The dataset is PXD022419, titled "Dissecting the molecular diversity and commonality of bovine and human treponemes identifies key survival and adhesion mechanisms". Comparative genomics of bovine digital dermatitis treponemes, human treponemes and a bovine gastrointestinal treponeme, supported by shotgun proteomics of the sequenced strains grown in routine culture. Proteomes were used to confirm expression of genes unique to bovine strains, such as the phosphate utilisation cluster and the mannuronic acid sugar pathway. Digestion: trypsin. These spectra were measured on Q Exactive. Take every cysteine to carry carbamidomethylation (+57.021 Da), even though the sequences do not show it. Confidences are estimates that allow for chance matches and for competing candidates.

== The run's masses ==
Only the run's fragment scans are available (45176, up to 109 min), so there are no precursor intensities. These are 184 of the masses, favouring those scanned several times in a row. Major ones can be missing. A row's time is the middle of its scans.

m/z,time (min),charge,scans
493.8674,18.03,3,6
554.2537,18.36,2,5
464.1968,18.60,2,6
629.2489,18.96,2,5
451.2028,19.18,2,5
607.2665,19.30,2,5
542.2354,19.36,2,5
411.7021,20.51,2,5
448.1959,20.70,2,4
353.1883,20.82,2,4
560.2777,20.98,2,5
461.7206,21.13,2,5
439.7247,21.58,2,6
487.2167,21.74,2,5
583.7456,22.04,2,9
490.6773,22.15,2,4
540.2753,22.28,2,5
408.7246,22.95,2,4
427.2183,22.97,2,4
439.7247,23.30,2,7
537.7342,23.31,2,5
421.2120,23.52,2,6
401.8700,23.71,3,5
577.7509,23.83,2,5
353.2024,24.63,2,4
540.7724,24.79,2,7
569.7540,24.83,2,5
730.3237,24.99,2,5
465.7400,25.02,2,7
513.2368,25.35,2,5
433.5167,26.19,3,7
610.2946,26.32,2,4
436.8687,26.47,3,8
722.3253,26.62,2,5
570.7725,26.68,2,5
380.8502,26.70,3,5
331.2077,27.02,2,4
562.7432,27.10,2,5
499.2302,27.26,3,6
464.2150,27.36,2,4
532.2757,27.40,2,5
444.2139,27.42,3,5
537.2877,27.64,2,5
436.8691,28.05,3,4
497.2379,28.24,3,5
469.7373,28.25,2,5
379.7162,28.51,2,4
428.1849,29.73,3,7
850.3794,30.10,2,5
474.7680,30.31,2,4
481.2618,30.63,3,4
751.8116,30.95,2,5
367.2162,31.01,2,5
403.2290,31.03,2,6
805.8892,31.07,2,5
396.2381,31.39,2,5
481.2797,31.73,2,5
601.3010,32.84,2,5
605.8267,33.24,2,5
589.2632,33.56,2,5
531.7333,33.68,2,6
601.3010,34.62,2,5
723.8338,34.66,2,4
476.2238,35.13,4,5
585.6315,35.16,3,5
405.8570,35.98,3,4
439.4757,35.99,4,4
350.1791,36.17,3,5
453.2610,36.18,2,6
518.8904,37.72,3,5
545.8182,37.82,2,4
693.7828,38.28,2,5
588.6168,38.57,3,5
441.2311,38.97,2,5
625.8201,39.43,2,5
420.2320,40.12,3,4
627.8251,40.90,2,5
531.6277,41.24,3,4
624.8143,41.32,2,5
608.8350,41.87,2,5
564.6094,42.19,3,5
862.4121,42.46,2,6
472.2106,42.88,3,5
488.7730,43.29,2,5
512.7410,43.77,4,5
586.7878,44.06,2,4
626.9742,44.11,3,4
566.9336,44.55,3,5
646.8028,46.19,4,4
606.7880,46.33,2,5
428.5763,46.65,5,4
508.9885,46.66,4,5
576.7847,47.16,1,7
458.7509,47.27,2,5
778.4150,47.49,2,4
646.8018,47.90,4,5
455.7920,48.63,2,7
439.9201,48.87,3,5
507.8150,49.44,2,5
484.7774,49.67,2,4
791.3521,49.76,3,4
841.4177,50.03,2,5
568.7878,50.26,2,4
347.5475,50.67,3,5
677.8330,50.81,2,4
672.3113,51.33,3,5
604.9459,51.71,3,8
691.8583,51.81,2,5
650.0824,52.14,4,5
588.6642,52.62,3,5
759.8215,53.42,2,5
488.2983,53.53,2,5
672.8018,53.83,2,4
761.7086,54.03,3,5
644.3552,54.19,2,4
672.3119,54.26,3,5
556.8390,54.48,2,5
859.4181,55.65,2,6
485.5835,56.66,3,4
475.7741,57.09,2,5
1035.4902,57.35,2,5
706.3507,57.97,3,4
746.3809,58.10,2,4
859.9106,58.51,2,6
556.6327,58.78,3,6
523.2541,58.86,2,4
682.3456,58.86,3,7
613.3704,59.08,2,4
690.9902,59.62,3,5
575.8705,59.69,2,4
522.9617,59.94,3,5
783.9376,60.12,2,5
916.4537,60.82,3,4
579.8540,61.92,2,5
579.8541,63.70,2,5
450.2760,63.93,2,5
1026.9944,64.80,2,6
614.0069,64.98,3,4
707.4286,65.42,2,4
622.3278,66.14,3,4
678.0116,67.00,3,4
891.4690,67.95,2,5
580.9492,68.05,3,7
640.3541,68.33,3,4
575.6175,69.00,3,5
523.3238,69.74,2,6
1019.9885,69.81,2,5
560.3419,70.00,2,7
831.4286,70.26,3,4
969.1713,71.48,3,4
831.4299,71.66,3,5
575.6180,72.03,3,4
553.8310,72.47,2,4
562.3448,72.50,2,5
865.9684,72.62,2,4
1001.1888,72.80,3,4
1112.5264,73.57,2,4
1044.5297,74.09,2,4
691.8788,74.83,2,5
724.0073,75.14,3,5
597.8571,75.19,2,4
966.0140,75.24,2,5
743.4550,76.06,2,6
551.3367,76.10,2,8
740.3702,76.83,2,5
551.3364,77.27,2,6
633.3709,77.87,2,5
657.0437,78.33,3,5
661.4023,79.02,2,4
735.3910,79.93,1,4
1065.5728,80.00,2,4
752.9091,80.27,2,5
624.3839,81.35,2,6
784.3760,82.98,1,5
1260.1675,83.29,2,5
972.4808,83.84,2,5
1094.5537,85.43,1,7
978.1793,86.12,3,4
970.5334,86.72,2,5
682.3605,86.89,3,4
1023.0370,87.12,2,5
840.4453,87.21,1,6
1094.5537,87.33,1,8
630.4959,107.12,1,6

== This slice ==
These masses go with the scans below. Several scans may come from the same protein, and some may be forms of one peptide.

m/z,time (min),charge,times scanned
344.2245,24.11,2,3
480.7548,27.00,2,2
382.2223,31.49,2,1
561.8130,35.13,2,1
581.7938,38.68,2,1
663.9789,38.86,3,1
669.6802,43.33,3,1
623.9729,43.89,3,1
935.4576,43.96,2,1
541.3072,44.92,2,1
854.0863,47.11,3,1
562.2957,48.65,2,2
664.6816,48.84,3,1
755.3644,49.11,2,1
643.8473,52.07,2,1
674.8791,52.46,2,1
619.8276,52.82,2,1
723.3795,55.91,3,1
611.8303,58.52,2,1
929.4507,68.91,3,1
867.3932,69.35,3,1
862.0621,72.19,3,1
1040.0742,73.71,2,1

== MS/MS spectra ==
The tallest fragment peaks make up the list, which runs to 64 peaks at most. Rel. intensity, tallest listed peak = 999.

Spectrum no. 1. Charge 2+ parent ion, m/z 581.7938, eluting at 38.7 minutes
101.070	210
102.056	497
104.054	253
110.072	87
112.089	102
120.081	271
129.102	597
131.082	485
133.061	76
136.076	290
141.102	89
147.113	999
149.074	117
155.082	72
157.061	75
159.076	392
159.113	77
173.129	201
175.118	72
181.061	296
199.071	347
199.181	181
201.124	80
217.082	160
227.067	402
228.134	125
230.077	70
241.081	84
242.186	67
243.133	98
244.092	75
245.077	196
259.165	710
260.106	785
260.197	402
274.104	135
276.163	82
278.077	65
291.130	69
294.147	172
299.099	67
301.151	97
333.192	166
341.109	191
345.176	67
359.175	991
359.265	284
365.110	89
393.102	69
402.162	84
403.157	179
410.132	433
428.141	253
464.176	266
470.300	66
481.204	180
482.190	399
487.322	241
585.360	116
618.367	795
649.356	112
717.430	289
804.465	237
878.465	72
Likeliest peptide: EDNSVMQVIK
P(correct): 99%
Competing matches: none in contention
Peaks accounted for: y1 = 147.113, y2 = 260.197, y3 = 359.265, y4 = 487.322, y5 = 618.367, y6 = 717.430, y7 = 804.465, b2 = 245.077, y1-H2O = 129.102, y2-H2O = 242.186, y4-NH3 = 470.300, b2-H2O = 227.067, b3-H2O = 341.109, b4-H2O = 428.141, a1 = 102.056, a2 = 217.082, int. NSV = 301.151, int. VMQ = 359.175, imm Q = 101.070, imm M = 104.054

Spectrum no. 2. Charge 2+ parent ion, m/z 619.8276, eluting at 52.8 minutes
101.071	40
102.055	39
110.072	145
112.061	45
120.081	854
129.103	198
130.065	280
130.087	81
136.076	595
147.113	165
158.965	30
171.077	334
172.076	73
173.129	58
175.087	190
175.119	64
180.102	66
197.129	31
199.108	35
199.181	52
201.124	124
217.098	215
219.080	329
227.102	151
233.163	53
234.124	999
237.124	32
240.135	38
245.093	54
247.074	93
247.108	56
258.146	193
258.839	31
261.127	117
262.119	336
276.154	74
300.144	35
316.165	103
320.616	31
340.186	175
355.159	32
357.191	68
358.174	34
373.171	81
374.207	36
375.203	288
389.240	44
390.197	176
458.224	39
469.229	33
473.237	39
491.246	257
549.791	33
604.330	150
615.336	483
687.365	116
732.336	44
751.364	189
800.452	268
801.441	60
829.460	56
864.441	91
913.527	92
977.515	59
Likeliest peptide: NFLLM[Oxidation]LTNEK
P(correct): 99%
Competing matches: none in contention
Peaks accounted for: y1 = 147.113, y2 = 276.154, y3 = 390.197, y4 = 491.246, y5 = 604.330, y6 = 751.364, y7 = 864.441, b2 = 262.119, b3 = 375.203, y1-H2O = 129.103, y1-NH3 = 130.087, y2-H2O = 258.146, y3-NH3 = 373.171, y4-H2O = 473.237, y6-CH4SO = 687.365, y7-CH4SO = 800.452, b2-NH3 = 245.093, b3-H2O = 357.191, b3-NH3 = 358.174, a2 = 234.124, int. LM[Oxidation] = 261.127, int. LTNE = 458.224, imm E = 102.055, imm F = 120.081

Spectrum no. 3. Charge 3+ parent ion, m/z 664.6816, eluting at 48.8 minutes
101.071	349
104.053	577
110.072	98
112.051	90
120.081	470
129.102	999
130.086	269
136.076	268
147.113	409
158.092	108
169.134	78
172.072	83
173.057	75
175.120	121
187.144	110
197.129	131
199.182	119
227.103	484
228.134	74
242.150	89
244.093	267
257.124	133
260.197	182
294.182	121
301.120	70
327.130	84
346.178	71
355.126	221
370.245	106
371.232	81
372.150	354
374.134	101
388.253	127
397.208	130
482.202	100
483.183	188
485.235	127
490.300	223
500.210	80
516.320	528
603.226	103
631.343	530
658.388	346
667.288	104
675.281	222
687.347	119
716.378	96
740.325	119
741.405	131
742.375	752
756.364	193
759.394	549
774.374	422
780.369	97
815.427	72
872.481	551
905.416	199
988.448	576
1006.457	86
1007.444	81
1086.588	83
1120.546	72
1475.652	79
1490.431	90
Likeliest peptide: NAKPEFSMTLIQDGAQIK via the M+1 peak
P(correct): 99%
Competing matches: none in contention
Peaks accounted for: y1 = 147.113, y2 = 260.197, y3 = 388.253, y5 = 516.320, y6 = 631.343, y7 = 759.394, y8 = 872.481, b6 = 687.347, b7 = 774.374, b8 = 905.416, b9 = 1006.457, y1-H2O = 129.102, y1-NH3 = 130.086, y3-H2O = 370.245, y3-NH3 = 371.232, y7-NH3 = 742.375, b7-H2O = 756.364, b9-H2O = 988.448, a2 = 158.092, int. DG = 173.057, int. PE = 227.103, int. IQ = 242.150, int. QD = 244.093, int. GAQ = 257.124, int. MTL = 346.178, int. QDGA = 372.150, imm Q = 101.071, imm M = 104.053, imm F = 120.081

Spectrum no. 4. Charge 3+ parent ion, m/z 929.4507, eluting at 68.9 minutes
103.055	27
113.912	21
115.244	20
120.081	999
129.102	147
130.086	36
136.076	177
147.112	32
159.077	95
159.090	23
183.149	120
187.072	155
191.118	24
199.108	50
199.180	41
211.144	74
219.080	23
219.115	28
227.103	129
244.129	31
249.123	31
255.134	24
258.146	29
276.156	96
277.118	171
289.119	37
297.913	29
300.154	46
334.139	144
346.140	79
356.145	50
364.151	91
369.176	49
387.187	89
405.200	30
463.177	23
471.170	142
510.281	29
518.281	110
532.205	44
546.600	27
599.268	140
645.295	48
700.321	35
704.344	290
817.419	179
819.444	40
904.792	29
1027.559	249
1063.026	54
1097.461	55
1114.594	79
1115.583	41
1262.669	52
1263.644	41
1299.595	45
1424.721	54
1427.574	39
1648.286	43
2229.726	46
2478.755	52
Likeliest peptide: DAFESLPEEDKTYFSPIIGELEEK
P(correct): 99%
Competing matches: none in contention
Peaks accounted for: y1 = 147.112, y2 = 276.156, y3 = 405.200, y4 = 518.281, y6 = 704.344, y7 = 817.419, y9 = 1027.559, y10 = 1114.594, y12 = 1424.721, b2 = 187.072, b3 = 334.139, b4 = 463.177, y1-H2O = 129.102, y1-NH3 = 130.086, y2-H2O = 258.146, y3-H2O = 387.187, b5-H2O = 532.205, b6-H2O = 645.295, a2 = 159.077, int. LP-CO = 183.149, int. PE-CO = 199.108, int. LP = 211.144, int. PE = 227.103, int. DK = 244.129, int. FE-CO = 249.123, int. FE = 277.118, int. IGE = 300.154, int. FES-H2O = 346.140, int. PEE = 356.145, int. FES = 364.151, int. PEED = 471.170, int. PEEDK = 599.268, imm F = 120.081, imm Y = 136.076

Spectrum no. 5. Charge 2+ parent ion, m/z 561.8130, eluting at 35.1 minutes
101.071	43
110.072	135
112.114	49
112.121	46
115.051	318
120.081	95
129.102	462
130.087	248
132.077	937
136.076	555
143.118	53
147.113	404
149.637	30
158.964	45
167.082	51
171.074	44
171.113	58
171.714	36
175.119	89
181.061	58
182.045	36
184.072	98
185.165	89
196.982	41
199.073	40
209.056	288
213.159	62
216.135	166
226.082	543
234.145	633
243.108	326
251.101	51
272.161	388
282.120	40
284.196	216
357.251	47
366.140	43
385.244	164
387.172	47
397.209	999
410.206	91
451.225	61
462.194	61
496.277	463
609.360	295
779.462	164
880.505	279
Likeliest peptide: NQTGLLVYSK
P(correct): 99%
Competing matches: none in contention
Peaks accounted for: y1 = 147.113, y2 = 234.145, y3 = 397.209, y4 = 496.277, y5 = 609.360, y7 = 779.462, y8 = 880.505, b2 = 243.108, y1-H2O = 129.102, y1-NH3 = 130.087, y2-H2O = 216.135, b2-NH3 = 226.082, int. GL-CO = 143.118, int. GL = 171.113, int. LV-CO = 185.165, int. LV = 213.159, int. YS = 251.101, int. TGL = 272.161, int. GLL = 284.196, int. TGLL = 385.244, imm Q = 101.071, imm Y = 136.076

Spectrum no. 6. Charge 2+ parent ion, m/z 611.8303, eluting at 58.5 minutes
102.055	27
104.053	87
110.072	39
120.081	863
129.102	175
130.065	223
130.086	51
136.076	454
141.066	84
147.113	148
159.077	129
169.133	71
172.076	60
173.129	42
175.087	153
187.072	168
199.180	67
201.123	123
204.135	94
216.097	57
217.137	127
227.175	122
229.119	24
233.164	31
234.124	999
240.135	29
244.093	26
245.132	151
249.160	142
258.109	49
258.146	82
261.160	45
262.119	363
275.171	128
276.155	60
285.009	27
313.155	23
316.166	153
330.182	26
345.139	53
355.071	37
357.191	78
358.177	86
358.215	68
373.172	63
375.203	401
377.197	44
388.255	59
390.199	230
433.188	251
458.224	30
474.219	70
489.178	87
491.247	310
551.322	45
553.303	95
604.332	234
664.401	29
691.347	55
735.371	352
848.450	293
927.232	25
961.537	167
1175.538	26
Compared with scan 2, the neutral mass is about 15.99 Da lighter. The peaks in common include scan 2's b2, b3, y1, y2, y3, y4 and y5. Shifted by that mass: scan 2's y6 to 735.371, y7 to 848.450.
Likeliest peptide: NFLLMLTNEK
P(correct): 99%
Competing matches: none in contention
Peaks accounted for: y1 = 147.113, y2 = 276.155, y3 = 390.199, y4 = 491.247, y5 = 604.332, y6 = 735.371, y7 = 848.450, y8 = 961.537, b2 = 262.119, b3 = 375.203, y1-H2O = 129.102, y1-NH3 = 130.086, y2-H2O = 258.146, y3-NH3 = 373.172, y4-NH3 = 474.219, b3-H2O = 357.191, b3-NH3 = 358.177, a2 = 234.124, int. LL-CO = 199.180, int. TN = 216.097, int. LM-CO = 217.137, int. LL = 227.175, int. FL-CO = 233.164, int. NE = 244.093, int. LM = 245.132, int. FL = 261.160, int. TNE = 345.139, int. LLM = 358.215, int. LTNE = 458.224, imm E = 102.055, imm M = 104.053, imm F = 120.081
Apparently also in the isolation window: GEADAMSLDGGYLYIAGK/3 at m/z 610.96, with b2 = 187.072, y2 = 204.135, b3 = 258.109, y3 = 275.171, y4 = 388.255, y5 = 551.322, y6 = 664.401

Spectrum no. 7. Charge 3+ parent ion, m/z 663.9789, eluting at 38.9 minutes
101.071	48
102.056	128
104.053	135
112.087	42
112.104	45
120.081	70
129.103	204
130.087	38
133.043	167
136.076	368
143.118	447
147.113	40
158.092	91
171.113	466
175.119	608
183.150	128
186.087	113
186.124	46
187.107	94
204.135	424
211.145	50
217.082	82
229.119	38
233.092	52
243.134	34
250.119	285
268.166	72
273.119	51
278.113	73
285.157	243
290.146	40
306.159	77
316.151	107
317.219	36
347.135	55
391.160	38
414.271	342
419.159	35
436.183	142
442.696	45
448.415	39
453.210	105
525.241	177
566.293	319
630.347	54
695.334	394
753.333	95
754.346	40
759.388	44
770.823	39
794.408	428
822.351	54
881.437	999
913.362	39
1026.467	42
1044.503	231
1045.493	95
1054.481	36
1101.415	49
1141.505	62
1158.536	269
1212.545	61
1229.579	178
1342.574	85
Likeliest peptide: QEQRPMCMGLESEPIGK
P(correct): 90%
Competing matches: none in contention
Peaks accounted for: y1 = 147.113, y2 = 204.135, y3 = 317.219, y4 = 414.271, y6 = 630.347, y7 = 759.388, y1-H2O = 129.103, y1-NH3 = 130.087, y2-H2O = 186.124, y2-NH3 = 187.107, b4-NH3 = 525.241, b6-NH3 = 753.333, b7-NH3 = 913.362, b11-H2O = 1342.574, a1 = 101.071, imm E = 102.056, imm M = 104.053, imm R-NH3 = 112.087, imm C(cam) = 133.043
Apparently also in the isolation window: VANYSVEIYDR/2 at m/z 664.83, with b2 = 171.113, y1 = 175.119, b3 = 285.157, y2 = 290.146, y3 = 453.210, y4 = 566.293, y5 = 695.334, y6 = 794.408, y7 = 881.437, y8 = 1044.503, y10 = 1229.579

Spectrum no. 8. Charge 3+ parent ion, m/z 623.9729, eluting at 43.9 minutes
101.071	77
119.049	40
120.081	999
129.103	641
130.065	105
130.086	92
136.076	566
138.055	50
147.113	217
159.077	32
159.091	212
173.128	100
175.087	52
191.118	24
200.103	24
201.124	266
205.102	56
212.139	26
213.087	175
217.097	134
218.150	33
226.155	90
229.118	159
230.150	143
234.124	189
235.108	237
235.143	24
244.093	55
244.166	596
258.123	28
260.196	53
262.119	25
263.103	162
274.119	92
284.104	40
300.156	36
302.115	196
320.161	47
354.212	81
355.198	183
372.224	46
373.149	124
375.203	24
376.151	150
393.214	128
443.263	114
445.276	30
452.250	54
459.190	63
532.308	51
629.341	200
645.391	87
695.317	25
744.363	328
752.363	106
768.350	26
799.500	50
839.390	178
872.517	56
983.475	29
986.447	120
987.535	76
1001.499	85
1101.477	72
Likeliest peptide: TKYPDYTGSIDWAQPK
P(correct): 99%
Competing matches: none in contention
Peaks accounted for: y1 = 147.113, y2 = 244.166, y3 = 372.224, y4 = 443.263, y5 = 629.341, y6 = 744.363, y9 = 1001.499, b2 = 230.150, b3 = 393.214, b6 = 768.350, y1-H2O = 129.103, y1-NH3 = 130.086, y2-H2O = 226.155, y3-H2O = 354.212, y3-NH3 = 355.198, b2-H2O = 212.139, b3-H2O = 375.203, int. DWA = 373.149, int. YPD = 376.151, imm Q = 101.071, imm Y = 136.076, imm W = 159.091

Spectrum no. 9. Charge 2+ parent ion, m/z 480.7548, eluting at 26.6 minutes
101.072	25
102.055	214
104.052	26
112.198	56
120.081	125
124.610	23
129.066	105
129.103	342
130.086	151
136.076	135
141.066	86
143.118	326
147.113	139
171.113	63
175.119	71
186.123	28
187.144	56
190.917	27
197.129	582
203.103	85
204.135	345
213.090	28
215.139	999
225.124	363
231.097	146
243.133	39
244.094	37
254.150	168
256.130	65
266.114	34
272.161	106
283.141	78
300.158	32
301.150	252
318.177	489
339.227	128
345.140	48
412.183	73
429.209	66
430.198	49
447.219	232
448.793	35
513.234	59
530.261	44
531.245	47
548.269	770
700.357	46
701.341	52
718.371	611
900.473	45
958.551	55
Likeliest peptide: ELGLTENGK
P(correct): 99%
Competing matches: none in contention
Peaks accounted for: y1 = 147.113, y2 = 204.135, y3 = 318.177, y4 = 447.219, y5 = 548.269, y7 = 718.371, b2 = 243.133, b3 = 300.158, y1-H2O = 129.103, y1-NH3 = 130.086, y2-H2O = 186.123, y3-NH3 = 301.150, y4-H2O = 429.209, y4-NH3 = 430.198, y5-H2O = 530.261, y5-NH3 = 531.245, y7-H2O = 700.357, y7-NH3 = 701.341, b2-H2O = 225.124, a1 = 102.055, a2 = 215.139, a3 = 272.161, int. LG-CO = 143.118, int. LG = 171.113, int. TE-CO = 203.103, int. TE = 231.097, int. EN = 244.094, int. TEN = 345.140

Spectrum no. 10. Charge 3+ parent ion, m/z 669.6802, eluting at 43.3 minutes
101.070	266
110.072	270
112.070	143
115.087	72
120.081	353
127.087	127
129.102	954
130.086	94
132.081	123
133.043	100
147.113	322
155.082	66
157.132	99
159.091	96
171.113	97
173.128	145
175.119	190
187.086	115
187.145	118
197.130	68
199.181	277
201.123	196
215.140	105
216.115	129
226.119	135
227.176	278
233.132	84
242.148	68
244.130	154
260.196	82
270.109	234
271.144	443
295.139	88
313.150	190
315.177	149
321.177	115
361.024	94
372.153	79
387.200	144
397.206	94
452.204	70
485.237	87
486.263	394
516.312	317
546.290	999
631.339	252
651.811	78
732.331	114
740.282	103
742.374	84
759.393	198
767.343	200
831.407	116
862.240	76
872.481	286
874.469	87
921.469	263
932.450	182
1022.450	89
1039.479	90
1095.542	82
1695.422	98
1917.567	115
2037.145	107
Likeliest peptide: NAKPEFSM[Oxidation]TLIQDGAQIK
P(correct): 90%
Competing matches: none in contention
Peaks accounted for: y1 = 147.113, y2 = 260.196, y5 = 516.312, y6 = 631.339, y7 = 759.393, y8 = 872.481, b9 = 1022.450, y1-H2O = 129.102, y1-NH3 = 130.086, y7-NH3 = 742.374, b8-H2O 2+ = 452.204, imm Q = 101.070, imm F = 120.081

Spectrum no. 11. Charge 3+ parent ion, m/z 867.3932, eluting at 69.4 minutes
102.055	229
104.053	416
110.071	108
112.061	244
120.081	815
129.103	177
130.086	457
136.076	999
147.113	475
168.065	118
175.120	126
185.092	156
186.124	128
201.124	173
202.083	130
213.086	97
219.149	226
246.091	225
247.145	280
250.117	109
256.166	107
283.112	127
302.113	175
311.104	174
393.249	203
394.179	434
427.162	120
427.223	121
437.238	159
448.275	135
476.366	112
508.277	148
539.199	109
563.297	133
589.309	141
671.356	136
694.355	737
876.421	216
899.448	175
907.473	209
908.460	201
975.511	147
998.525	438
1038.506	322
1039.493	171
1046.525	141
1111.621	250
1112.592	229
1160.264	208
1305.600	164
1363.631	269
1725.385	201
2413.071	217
Likeliest peptide: VFM[Oxidation]YNNVEASNNYMNVWDFVK
P(correct): 90%
Competing matches: none in contention
Peaks accounted for: y1 = 147.113, y3 = 393.249, y4 = 508.277, y5 = 694.355, y7 = 907.473, y8 = 1038.506, b2 = 247.145, b3 = 394.179, y1-H2O = 129.103, y1-NH3 = 130.086, a2 = 219.149, int. SN = 202.083, int. MN = 246.091, int. M[Oxidation]Y-CO = 283.112, int. WD = 302.113, int. M[Oxidation]Y = 311.104, imm E = 102.055, imm M = 104.053, imm F = 120.081, imm Y = 136.076

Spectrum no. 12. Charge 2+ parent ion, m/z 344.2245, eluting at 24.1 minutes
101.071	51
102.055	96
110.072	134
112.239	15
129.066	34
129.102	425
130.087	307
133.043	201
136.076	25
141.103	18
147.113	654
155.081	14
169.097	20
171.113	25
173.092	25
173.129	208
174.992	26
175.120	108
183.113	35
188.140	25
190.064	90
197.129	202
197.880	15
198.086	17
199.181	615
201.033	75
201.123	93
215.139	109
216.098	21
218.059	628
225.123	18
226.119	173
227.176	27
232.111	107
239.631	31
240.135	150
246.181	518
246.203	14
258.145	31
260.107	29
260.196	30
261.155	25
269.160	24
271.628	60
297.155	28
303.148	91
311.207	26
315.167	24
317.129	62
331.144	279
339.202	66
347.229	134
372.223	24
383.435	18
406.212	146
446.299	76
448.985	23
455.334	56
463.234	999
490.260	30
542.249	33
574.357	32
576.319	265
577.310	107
Likeliest peptide: TVGGILK
P(correct): 85%
Competing matches: another sequence or form 15%
Peaks accounted for: y1 = 147.113, y2 = 260.196, b2 = 201.123, b3 = 258.145, b4 = 315.167, y1-H2O = 129.102, y1-NH3 = 130.087, b2-H2O = 183.113, b3-H2O = 240.135, b4-H2O = 297.155, a2 = 173.129

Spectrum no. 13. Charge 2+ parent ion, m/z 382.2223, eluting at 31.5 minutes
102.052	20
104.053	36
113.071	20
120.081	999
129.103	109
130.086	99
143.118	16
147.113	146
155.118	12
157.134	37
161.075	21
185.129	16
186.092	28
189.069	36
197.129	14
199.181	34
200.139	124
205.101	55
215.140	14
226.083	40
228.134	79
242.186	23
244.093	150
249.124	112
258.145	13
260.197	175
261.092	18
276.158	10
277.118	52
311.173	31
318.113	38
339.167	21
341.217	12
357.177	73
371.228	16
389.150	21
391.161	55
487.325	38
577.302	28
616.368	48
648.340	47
Likeliest peptide: FGEGIIK
P(correct): 80%
Competing matches: another sequence or form 20%
Peaks accounted for: y1 = 147.113, y2 = 260.197, y6 = 616.368, b4 = 391.161, y1-H2O = 129.103, y1-NH3 = 130.086, y2-H2O = 242.186, int. GEG-H2O = 226.083, int. GEG = 244.093, int. GEGI = 357.177, imm F = 120.081

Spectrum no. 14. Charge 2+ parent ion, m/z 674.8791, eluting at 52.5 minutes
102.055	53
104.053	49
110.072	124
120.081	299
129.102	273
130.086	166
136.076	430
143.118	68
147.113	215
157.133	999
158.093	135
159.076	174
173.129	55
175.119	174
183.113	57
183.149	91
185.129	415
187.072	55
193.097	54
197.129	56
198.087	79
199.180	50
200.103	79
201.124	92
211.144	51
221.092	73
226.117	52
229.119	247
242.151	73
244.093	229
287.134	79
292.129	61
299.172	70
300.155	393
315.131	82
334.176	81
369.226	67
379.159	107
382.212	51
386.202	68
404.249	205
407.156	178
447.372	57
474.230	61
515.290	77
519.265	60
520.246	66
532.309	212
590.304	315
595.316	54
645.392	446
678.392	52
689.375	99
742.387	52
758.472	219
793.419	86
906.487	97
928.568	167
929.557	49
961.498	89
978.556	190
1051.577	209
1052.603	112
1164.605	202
Likeliest peptide: ALDAGYIIQSAVK
P(correct): 99%
Competing matches: none in contention
Peaks accounted for: y1 = 147.113, y4 = 404.249, y5 = 532.309, y6 = 645.392, y7 = 758.472, y9 = 978.556, y11 = 1164.605, b2 = 185.129, b3 = 300.155, y1-H2O = 129.102, y1-NH3 = 130.086, y5-NH3 = 515.290, a2 = 157.133, int. SA = 159.076, int. DA = 187.072, int. GY-CO = 193.097, int. LD-CO = 201.124, int. GY = 221.092, int. LD = 229.119, int. IQ = 242.151, int. DAG = 244.093, int. QSA = 287.134, int. AGY = 292.129, int. GYI = 334.176, int. QSAV = 386.202, int. DAGY = 407.156, imm Y = 136.076
Apparently also in the isolation window: QAVPLVFPEPPR/2 at m/z 675.38, with y1 = 175.119, b2 = 200.103, b3 = 299.172, y3 = 369.226, y5 = 595.316, y6 = 742.387

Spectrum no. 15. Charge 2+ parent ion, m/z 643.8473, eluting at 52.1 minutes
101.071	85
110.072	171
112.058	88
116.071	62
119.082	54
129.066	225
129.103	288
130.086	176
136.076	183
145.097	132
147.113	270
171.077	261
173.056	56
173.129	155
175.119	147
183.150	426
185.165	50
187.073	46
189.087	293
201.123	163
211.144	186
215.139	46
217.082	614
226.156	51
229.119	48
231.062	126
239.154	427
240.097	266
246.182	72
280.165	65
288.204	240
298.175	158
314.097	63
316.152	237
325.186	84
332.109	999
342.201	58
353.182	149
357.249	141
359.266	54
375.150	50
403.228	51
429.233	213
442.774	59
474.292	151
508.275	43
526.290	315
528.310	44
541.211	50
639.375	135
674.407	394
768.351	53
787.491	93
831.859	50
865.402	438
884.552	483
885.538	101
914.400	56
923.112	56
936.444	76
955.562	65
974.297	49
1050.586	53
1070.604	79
Likeliest peptide: TDDAPISLDLVK
P(correct): 99%
Competing matches: none in contention
Peaks accounted for: y1 = 147.113, y2 = 246.182, y3 = 359.266, y4 = 474.292, y6 = 674.407, y7 = 787.491, y8 = 884.552, y8 2+ = 442.774, y10 = 1070.604, b2 = 217.082, b3 = 332.109, y1-H2O = 129.103, y1-NH3 = 130.086, b3-H2O = 314.097, a2 = 189.087, int. PIS-H2O = 280.165, int. PIS = 298.175, int. SLD = 316.152, int. LDL = 342.201, int. ISLD = 429.233, int. PISLD = 526.290, int. PISLDL = 639.375

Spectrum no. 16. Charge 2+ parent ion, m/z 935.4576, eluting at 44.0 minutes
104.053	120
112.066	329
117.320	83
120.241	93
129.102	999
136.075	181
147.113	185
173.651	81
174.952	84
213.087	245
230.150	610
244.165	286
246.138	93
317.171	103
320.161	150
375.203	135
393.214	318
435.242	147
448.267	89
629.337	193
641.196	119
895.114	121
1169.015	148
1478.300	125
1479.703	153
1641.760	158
Same neutral mass as scan 8, in a different charge state and at about the same time. The peaks in common include that scan's b2, b3, y1, y2 and y5.
Likeliest peptide: TKYPDYTGSIDWAQPK
P(correct): 90%
Competing matches: none in contention
Peaks accounted for: y1 = 147.113, y2 = 244.165, y5 = 629.337, b2 = 230.150, b3 = 393.214, y1-H2O = 129.102, b3-H2O = 375.203, imm Y = 136.075

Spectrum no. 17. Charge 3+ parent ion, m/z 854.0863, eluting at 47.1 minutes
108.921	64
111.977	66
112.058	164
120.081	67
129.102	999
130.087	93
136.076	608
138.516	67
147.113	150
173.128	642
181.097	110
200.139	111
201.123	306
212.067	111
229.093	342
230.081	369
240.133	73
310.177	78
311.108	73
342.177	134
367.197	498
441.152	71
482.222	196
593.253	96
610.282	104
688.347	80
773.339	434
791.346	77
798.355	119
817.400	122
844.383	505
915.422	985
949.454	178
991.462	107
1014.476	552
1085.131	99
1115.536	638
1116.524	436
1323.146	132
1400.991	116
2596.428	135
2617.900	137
Likeliest peptide: SIKETEESSINNITVAAYQDGYK
P(correct): 99%
Competing matches: none in contention
Peaks accounted for: y1 = 147.113, y2 = 310.177, y3 = 367.197, y4 = 482.222, y5 = 610.282, y6 = 773.339, y7 = 844.383, y8 = 915.422, y9 = 1014.476, y10 = 1115.536, y20 2+ = 1116.524, b2 = 201.123, b6 = 688.347, b7 = 817.400, b9 = 991.462, y1-H2O = 129.102, y1-NH3 = 130.087, y5-NH3 = 593.253, a2 = 173.128, int. NN = 229.093, int. INN = 342.177, imm Y = 136.076

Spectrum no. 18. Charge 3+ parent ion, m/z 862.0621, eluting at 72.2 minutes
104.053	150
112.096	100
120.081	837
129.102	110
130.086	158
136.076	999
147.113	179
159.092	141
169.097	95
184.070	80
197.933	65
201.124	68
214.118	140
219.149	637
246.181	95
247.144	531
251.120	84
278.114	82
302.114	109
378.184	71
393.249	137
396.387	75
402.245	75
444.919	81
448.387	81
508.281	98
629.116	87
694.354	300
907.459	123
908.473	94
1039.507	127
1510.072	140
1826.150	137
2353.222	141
Relative to scan 11, this peptide measures about 15.99 Da lighter. Shared peaks include that scan's b2, y1, y3, y5 and y7. Shifted by that mass: scan 11's b3 to 378.184.
Likeliest peptide: VFMYNNVEASNNYMNVWDFVK
P(correct): 90%
Competing matches: none in contention
Peaks accounted for: y1 = 147.113, y2 = 246.181, y3 = 393.249, y5 = 694.354, y7 = 907.459, b2 = 247.144, b3 = 378.184, y1-H2O = 129.102, y1-NH3 = 130.086, a2 = 219.149, int. NV = 214.118, int. YN = 278.114, int. WD = 302.114, imm M = 104.053, imm F = 120.081, imm Y = 136.076, imm W = 159.092

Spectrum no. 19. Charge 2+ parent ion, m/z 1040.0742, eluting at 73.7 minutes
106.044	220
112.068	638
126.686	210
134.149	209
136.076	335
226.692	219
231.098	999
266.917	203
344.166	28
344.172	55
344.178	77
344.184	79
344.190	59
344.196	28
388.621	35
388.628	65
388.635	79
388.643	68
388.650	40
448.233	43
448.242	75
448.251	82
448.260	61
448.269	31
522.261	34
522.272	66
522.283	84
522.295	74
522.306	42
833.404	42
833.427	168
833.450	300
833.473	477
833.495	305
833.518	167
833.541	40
Likeliest peptide: TEIAYGGLIQSLPLTEFVK
P(correct): 55%
Competing matches: another sequence or form 45%
Peaks accounted for: y4 = 522.295, y7 = 833.473, b2 = 231.098, b3 = 344.184, imm Y = 136.076

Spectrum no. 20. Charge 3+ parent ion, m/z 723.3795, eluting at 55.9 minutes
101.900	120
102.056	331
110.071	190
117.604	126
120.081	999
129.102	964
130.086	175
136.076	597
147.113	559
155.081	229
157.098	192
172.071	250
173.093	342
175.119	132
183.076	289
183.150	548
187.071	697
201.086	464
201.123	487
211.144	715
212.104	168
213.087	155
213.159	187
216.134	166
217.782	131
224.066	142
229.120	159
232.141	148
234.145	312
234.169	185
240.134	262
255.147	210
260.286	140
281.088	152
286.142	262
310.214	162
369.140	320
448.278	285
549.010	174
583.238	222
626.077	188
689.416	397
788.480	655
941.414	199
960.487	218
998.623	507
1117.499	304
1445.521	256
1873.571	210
Likeliest peptide: EAEGVDINGNGNPLVLQTLSK
P(correct): 90%
Competing matches: none in contention
Peaks accounted for: y1 = 147.113, y2 = 234.145, y4 = 448.278, y6 = 689.416, y7 = 788.480, y9 = 998.623, b2 = 201.086, y1-H2O = 129.102, y1-NH3 = 130.086, y2-H2O = 216.134, b2-H2O = 183.076, b4-H2O = 369.140, b6-H2O = 583.238, a1 = 102.056, a2 = 173.093, int. EGV = 286.142, int. PLV = 310.214

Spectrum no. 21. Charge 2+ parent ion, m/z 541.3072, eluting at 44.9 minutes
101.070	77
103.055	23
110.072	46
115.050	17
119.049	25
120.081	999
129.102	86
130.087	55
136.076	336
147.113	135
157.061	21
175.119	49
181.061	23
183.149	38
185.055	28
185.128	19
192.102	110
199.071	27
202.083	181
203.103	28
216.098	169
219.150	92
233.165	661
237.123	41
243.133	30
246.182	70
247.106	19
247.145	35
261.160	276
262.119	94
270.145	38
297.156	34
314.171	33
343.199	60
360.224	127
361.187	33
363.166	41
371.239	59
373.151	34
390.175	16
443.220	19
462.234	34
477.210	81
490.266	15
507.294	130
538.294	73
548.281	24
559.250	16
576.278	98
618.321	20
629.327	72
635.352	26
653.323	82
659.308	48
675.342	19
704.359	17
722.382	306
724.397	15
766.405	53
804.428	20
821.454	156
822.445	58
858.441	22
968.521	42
Likeliest peptide: LFVSQFNVK
P(correct): 99%
Competing matches: none in contention
Peaks accounted for: y1 = 147.113, y2 = 246.182, y4 = 507.294, y5 = 635.352, y7 = 821.454, y8 = 968.521, b2 = 261.160, b3 = 360.224, b6 = 722.382, y1-H2O = 129.102, y1-NH3 = 130.087, y3-NH3 = 343.199, y4-NH3 = 490.266, y5-NH3 = 618.321, y7-NH3 = 804.428, a2 = 233.165, int. SQ = 216.098, int. FV-CO = 219.150, int. FV = 247.145, int. FN = 262.119, int. FNV = 361.187, int. SQF = 363.166, int. QFN = 390.175, int. FVSQ = 462.234, int. SQFN = 477.210, imm Q = 101.070, imm F = 120.081

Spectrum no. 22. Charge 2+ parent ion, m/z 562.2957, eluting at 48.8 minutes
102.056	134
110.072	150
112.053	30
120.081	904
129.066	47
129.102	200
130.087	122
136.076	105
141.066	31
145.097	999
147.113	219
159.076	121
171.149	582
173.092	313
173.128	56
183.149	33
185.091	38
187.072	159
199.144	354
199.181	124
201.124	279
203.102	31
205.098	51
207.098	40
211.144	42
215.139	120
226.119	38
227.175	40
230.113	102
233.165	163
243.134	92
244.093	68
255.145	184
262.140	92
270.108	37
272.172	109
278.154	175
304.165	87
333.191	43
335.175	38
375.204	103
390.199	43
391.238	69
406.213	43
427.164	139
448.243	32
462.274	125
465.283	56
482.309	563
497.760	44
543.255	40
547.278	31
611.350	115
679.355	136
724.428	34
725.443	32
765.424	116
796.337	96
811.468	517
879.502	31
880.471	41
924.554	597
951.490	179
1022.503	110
Likeliest peptide: TAGEGFVALMK
P(correct): 99%
Competing matches: none in contention
Peaks accounted for: y1 = 147.113, y2 = 278.154, y3 = 391.238, y4 = 462.274, y9 = 951.490, b2 = 173.092, b3 = 230.113, y1-H2O = 129.102, y1-NH3 = 130.087, a2 = 145.097, int. GEG = 244.093, int. GFV = 304.165, int. GFVA = 375.204, imm E = 102.056, imm F = 120.081
Apparently also in the isolation window: VVLSIEPLPR/2 at m/z 561.85, with b2 = 199.144, y2 = 272.172, y4 = 482.309, y5 = 611.350, y7 = 811.468, y8 = 924.554

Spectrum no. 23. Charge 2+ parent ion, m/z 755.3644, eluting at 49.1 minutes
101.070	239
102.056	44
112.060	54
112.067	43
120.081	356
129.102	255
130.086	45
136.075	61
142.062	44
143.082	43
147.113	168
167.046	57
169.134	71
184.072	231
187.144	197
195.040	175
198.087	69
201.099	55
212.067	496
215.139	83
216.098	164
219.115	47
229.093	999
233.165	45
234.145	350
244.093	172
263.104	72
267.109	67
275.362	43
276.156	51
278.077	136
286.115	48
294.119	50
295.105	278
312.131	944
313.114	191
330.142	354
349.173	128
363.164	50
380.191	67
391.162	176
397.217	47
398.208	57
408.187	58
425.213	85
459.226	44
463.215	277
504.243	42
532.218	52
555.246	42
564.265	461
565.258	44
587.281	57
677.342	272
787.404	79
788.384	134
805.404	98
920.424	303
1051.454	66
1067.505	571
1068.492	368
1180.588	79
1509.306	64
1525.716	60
Likeliest peptide: NNTIFDQLTNDSK
P(correct): 99%
Competing matches: none in contention
Peaks accounted for: y1 = 147.113, y2 = 234.145, y3 = 349.173, y4 = 463.215, y5 = 564.265, y6 = 677.342, y7 = 805.404, y8 = 920.424, y9 = 1067.505, y10 = 1180.588, b2 = 229.093, b3 = 330.142, y1-H2O = 129.102, y1-NH3 = 130.086, y7-H2O = 787.404, y7-NH3 = 788.384, b2-NH3 = 212.067, b3-H2O = 312.131, b3-NH3 = 313.114, b4-H2O = 425.213, a2 = 201.099, int. TI-CO = 187.144, int. NT-H2O = 198.087, int. TI = 215.139, int. NT = 216.098, int. DQ = 244.093, int. FD = 263.104, int. FDQ = 391.162, int. IFDQ = 504.243, imm Q = 101.070, imm F = 120.081

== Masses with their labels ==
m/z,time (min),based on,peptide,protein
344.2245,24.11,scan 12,TVGGILK,"DHH super, subfamily 1 (S6A3F9)"
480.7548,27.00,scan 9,ELGLTENGK,Lipoprotein (S5ZSP2)
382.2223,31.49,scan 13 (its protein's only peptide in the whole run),FGEGIIK (uncertain),"a variant or close relative of DUF4954 domain-containing protein (A0AA87NRZ0), if the peptide is right (rests on one peptide)"
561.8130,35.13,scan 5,NQTGLLVYSK,Lipoprotein (S5ZSP2)
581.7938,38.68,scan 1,EDNSVMQVIK,Lipoprotein (S5ZSP2)
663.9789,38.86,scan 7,QEQRPMCMGLESEPIGK,Lipoprotein (S5ZSP2)
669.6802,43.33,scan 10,NAKPEFSM[Oxidation]TLIQDGAQIK,Lipoprotein (S5ZSP2)
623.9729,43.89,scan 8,TKYPDYTGSIDWAQPK,Lipoprotein (S5ZSP2)
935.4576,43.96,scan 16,TKYPDYTGSIDWAQPK,Lipoprotein (S5ZSP2)
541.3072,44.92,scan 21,LFVSQFNVK,Lipoprotein (S5ZSP2)
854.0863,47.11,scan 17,SIKETEESSINNITVAAYQDGYK,Lipoprotein (S5ZSP2)
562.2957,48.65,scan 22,TAGEGFVALMK,Lipoprotein (S5ZSP2)
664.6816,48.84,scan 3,NAKPEFSMTLIQDGAQIK via the M+1 peak,Lipoprotein (S5ZSP2)
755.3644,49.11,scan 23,NNTIFDQLTNDSK,Lipoprotein (S5ZSP2)
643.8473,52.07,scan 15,TDDAPISLDLVK,Lipoprotein (S5ZSP2)
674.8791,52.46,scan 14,ALDAGYIIQSAVK,"DHH super, subfamily 1 (S6A3F9)"
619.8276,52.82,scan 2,NFLLM[Oxidation]LTNEK,Lipoprotein (S5ZSP2)
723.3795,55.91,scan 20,EAEGVDINGNGNPLVLQTLSK,Lipoprotein (S5ZSP2)
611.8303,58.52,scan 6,NFLLMLTNEK,Lipoprotein (S5ZSP2)
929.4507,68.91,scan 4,DAFESLPEEDKTYFSPIIGELEEK,Lipoprotein (S5ZSP2)
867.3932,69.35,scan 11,VFM[Oxidation]YNNVEASNNYMNVWDFVK,Lipoprotein (S5ZSP2)
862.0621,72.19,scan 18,VFMYNNVEASNNYMNVWDFVK,Lipoprotein (S5ZSP2)
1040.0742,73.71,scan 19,TEIAYGGLIQSLPLTEFVK (uncertain),"DHH super, subfamily 1 (S6A3F9), if the peptide is right"

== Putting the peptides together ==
- Scans 1, 2, 3, 4, 5, 6, 7, 8, 9, 10, 11, 15, 16, 17, 18, 20, 21, 22 and 23: 15 peptides of Lipoprotein (TPE_0614, S5ZSP2, Treponema pedis). These scans cover residues 27-36, 70-127, 146-214, 221-244, 247-255, 263-283, 288-297 and 300-322 of its 434 residues.
- Scans 12 and 14: 2 peptides of DHH super, subfamily 1 (TPE_1030, S6A3F9, Treponema pedis). These scans cover residues 100-106 and 269-281 of its 333 residues. Scan 19 may belong here too.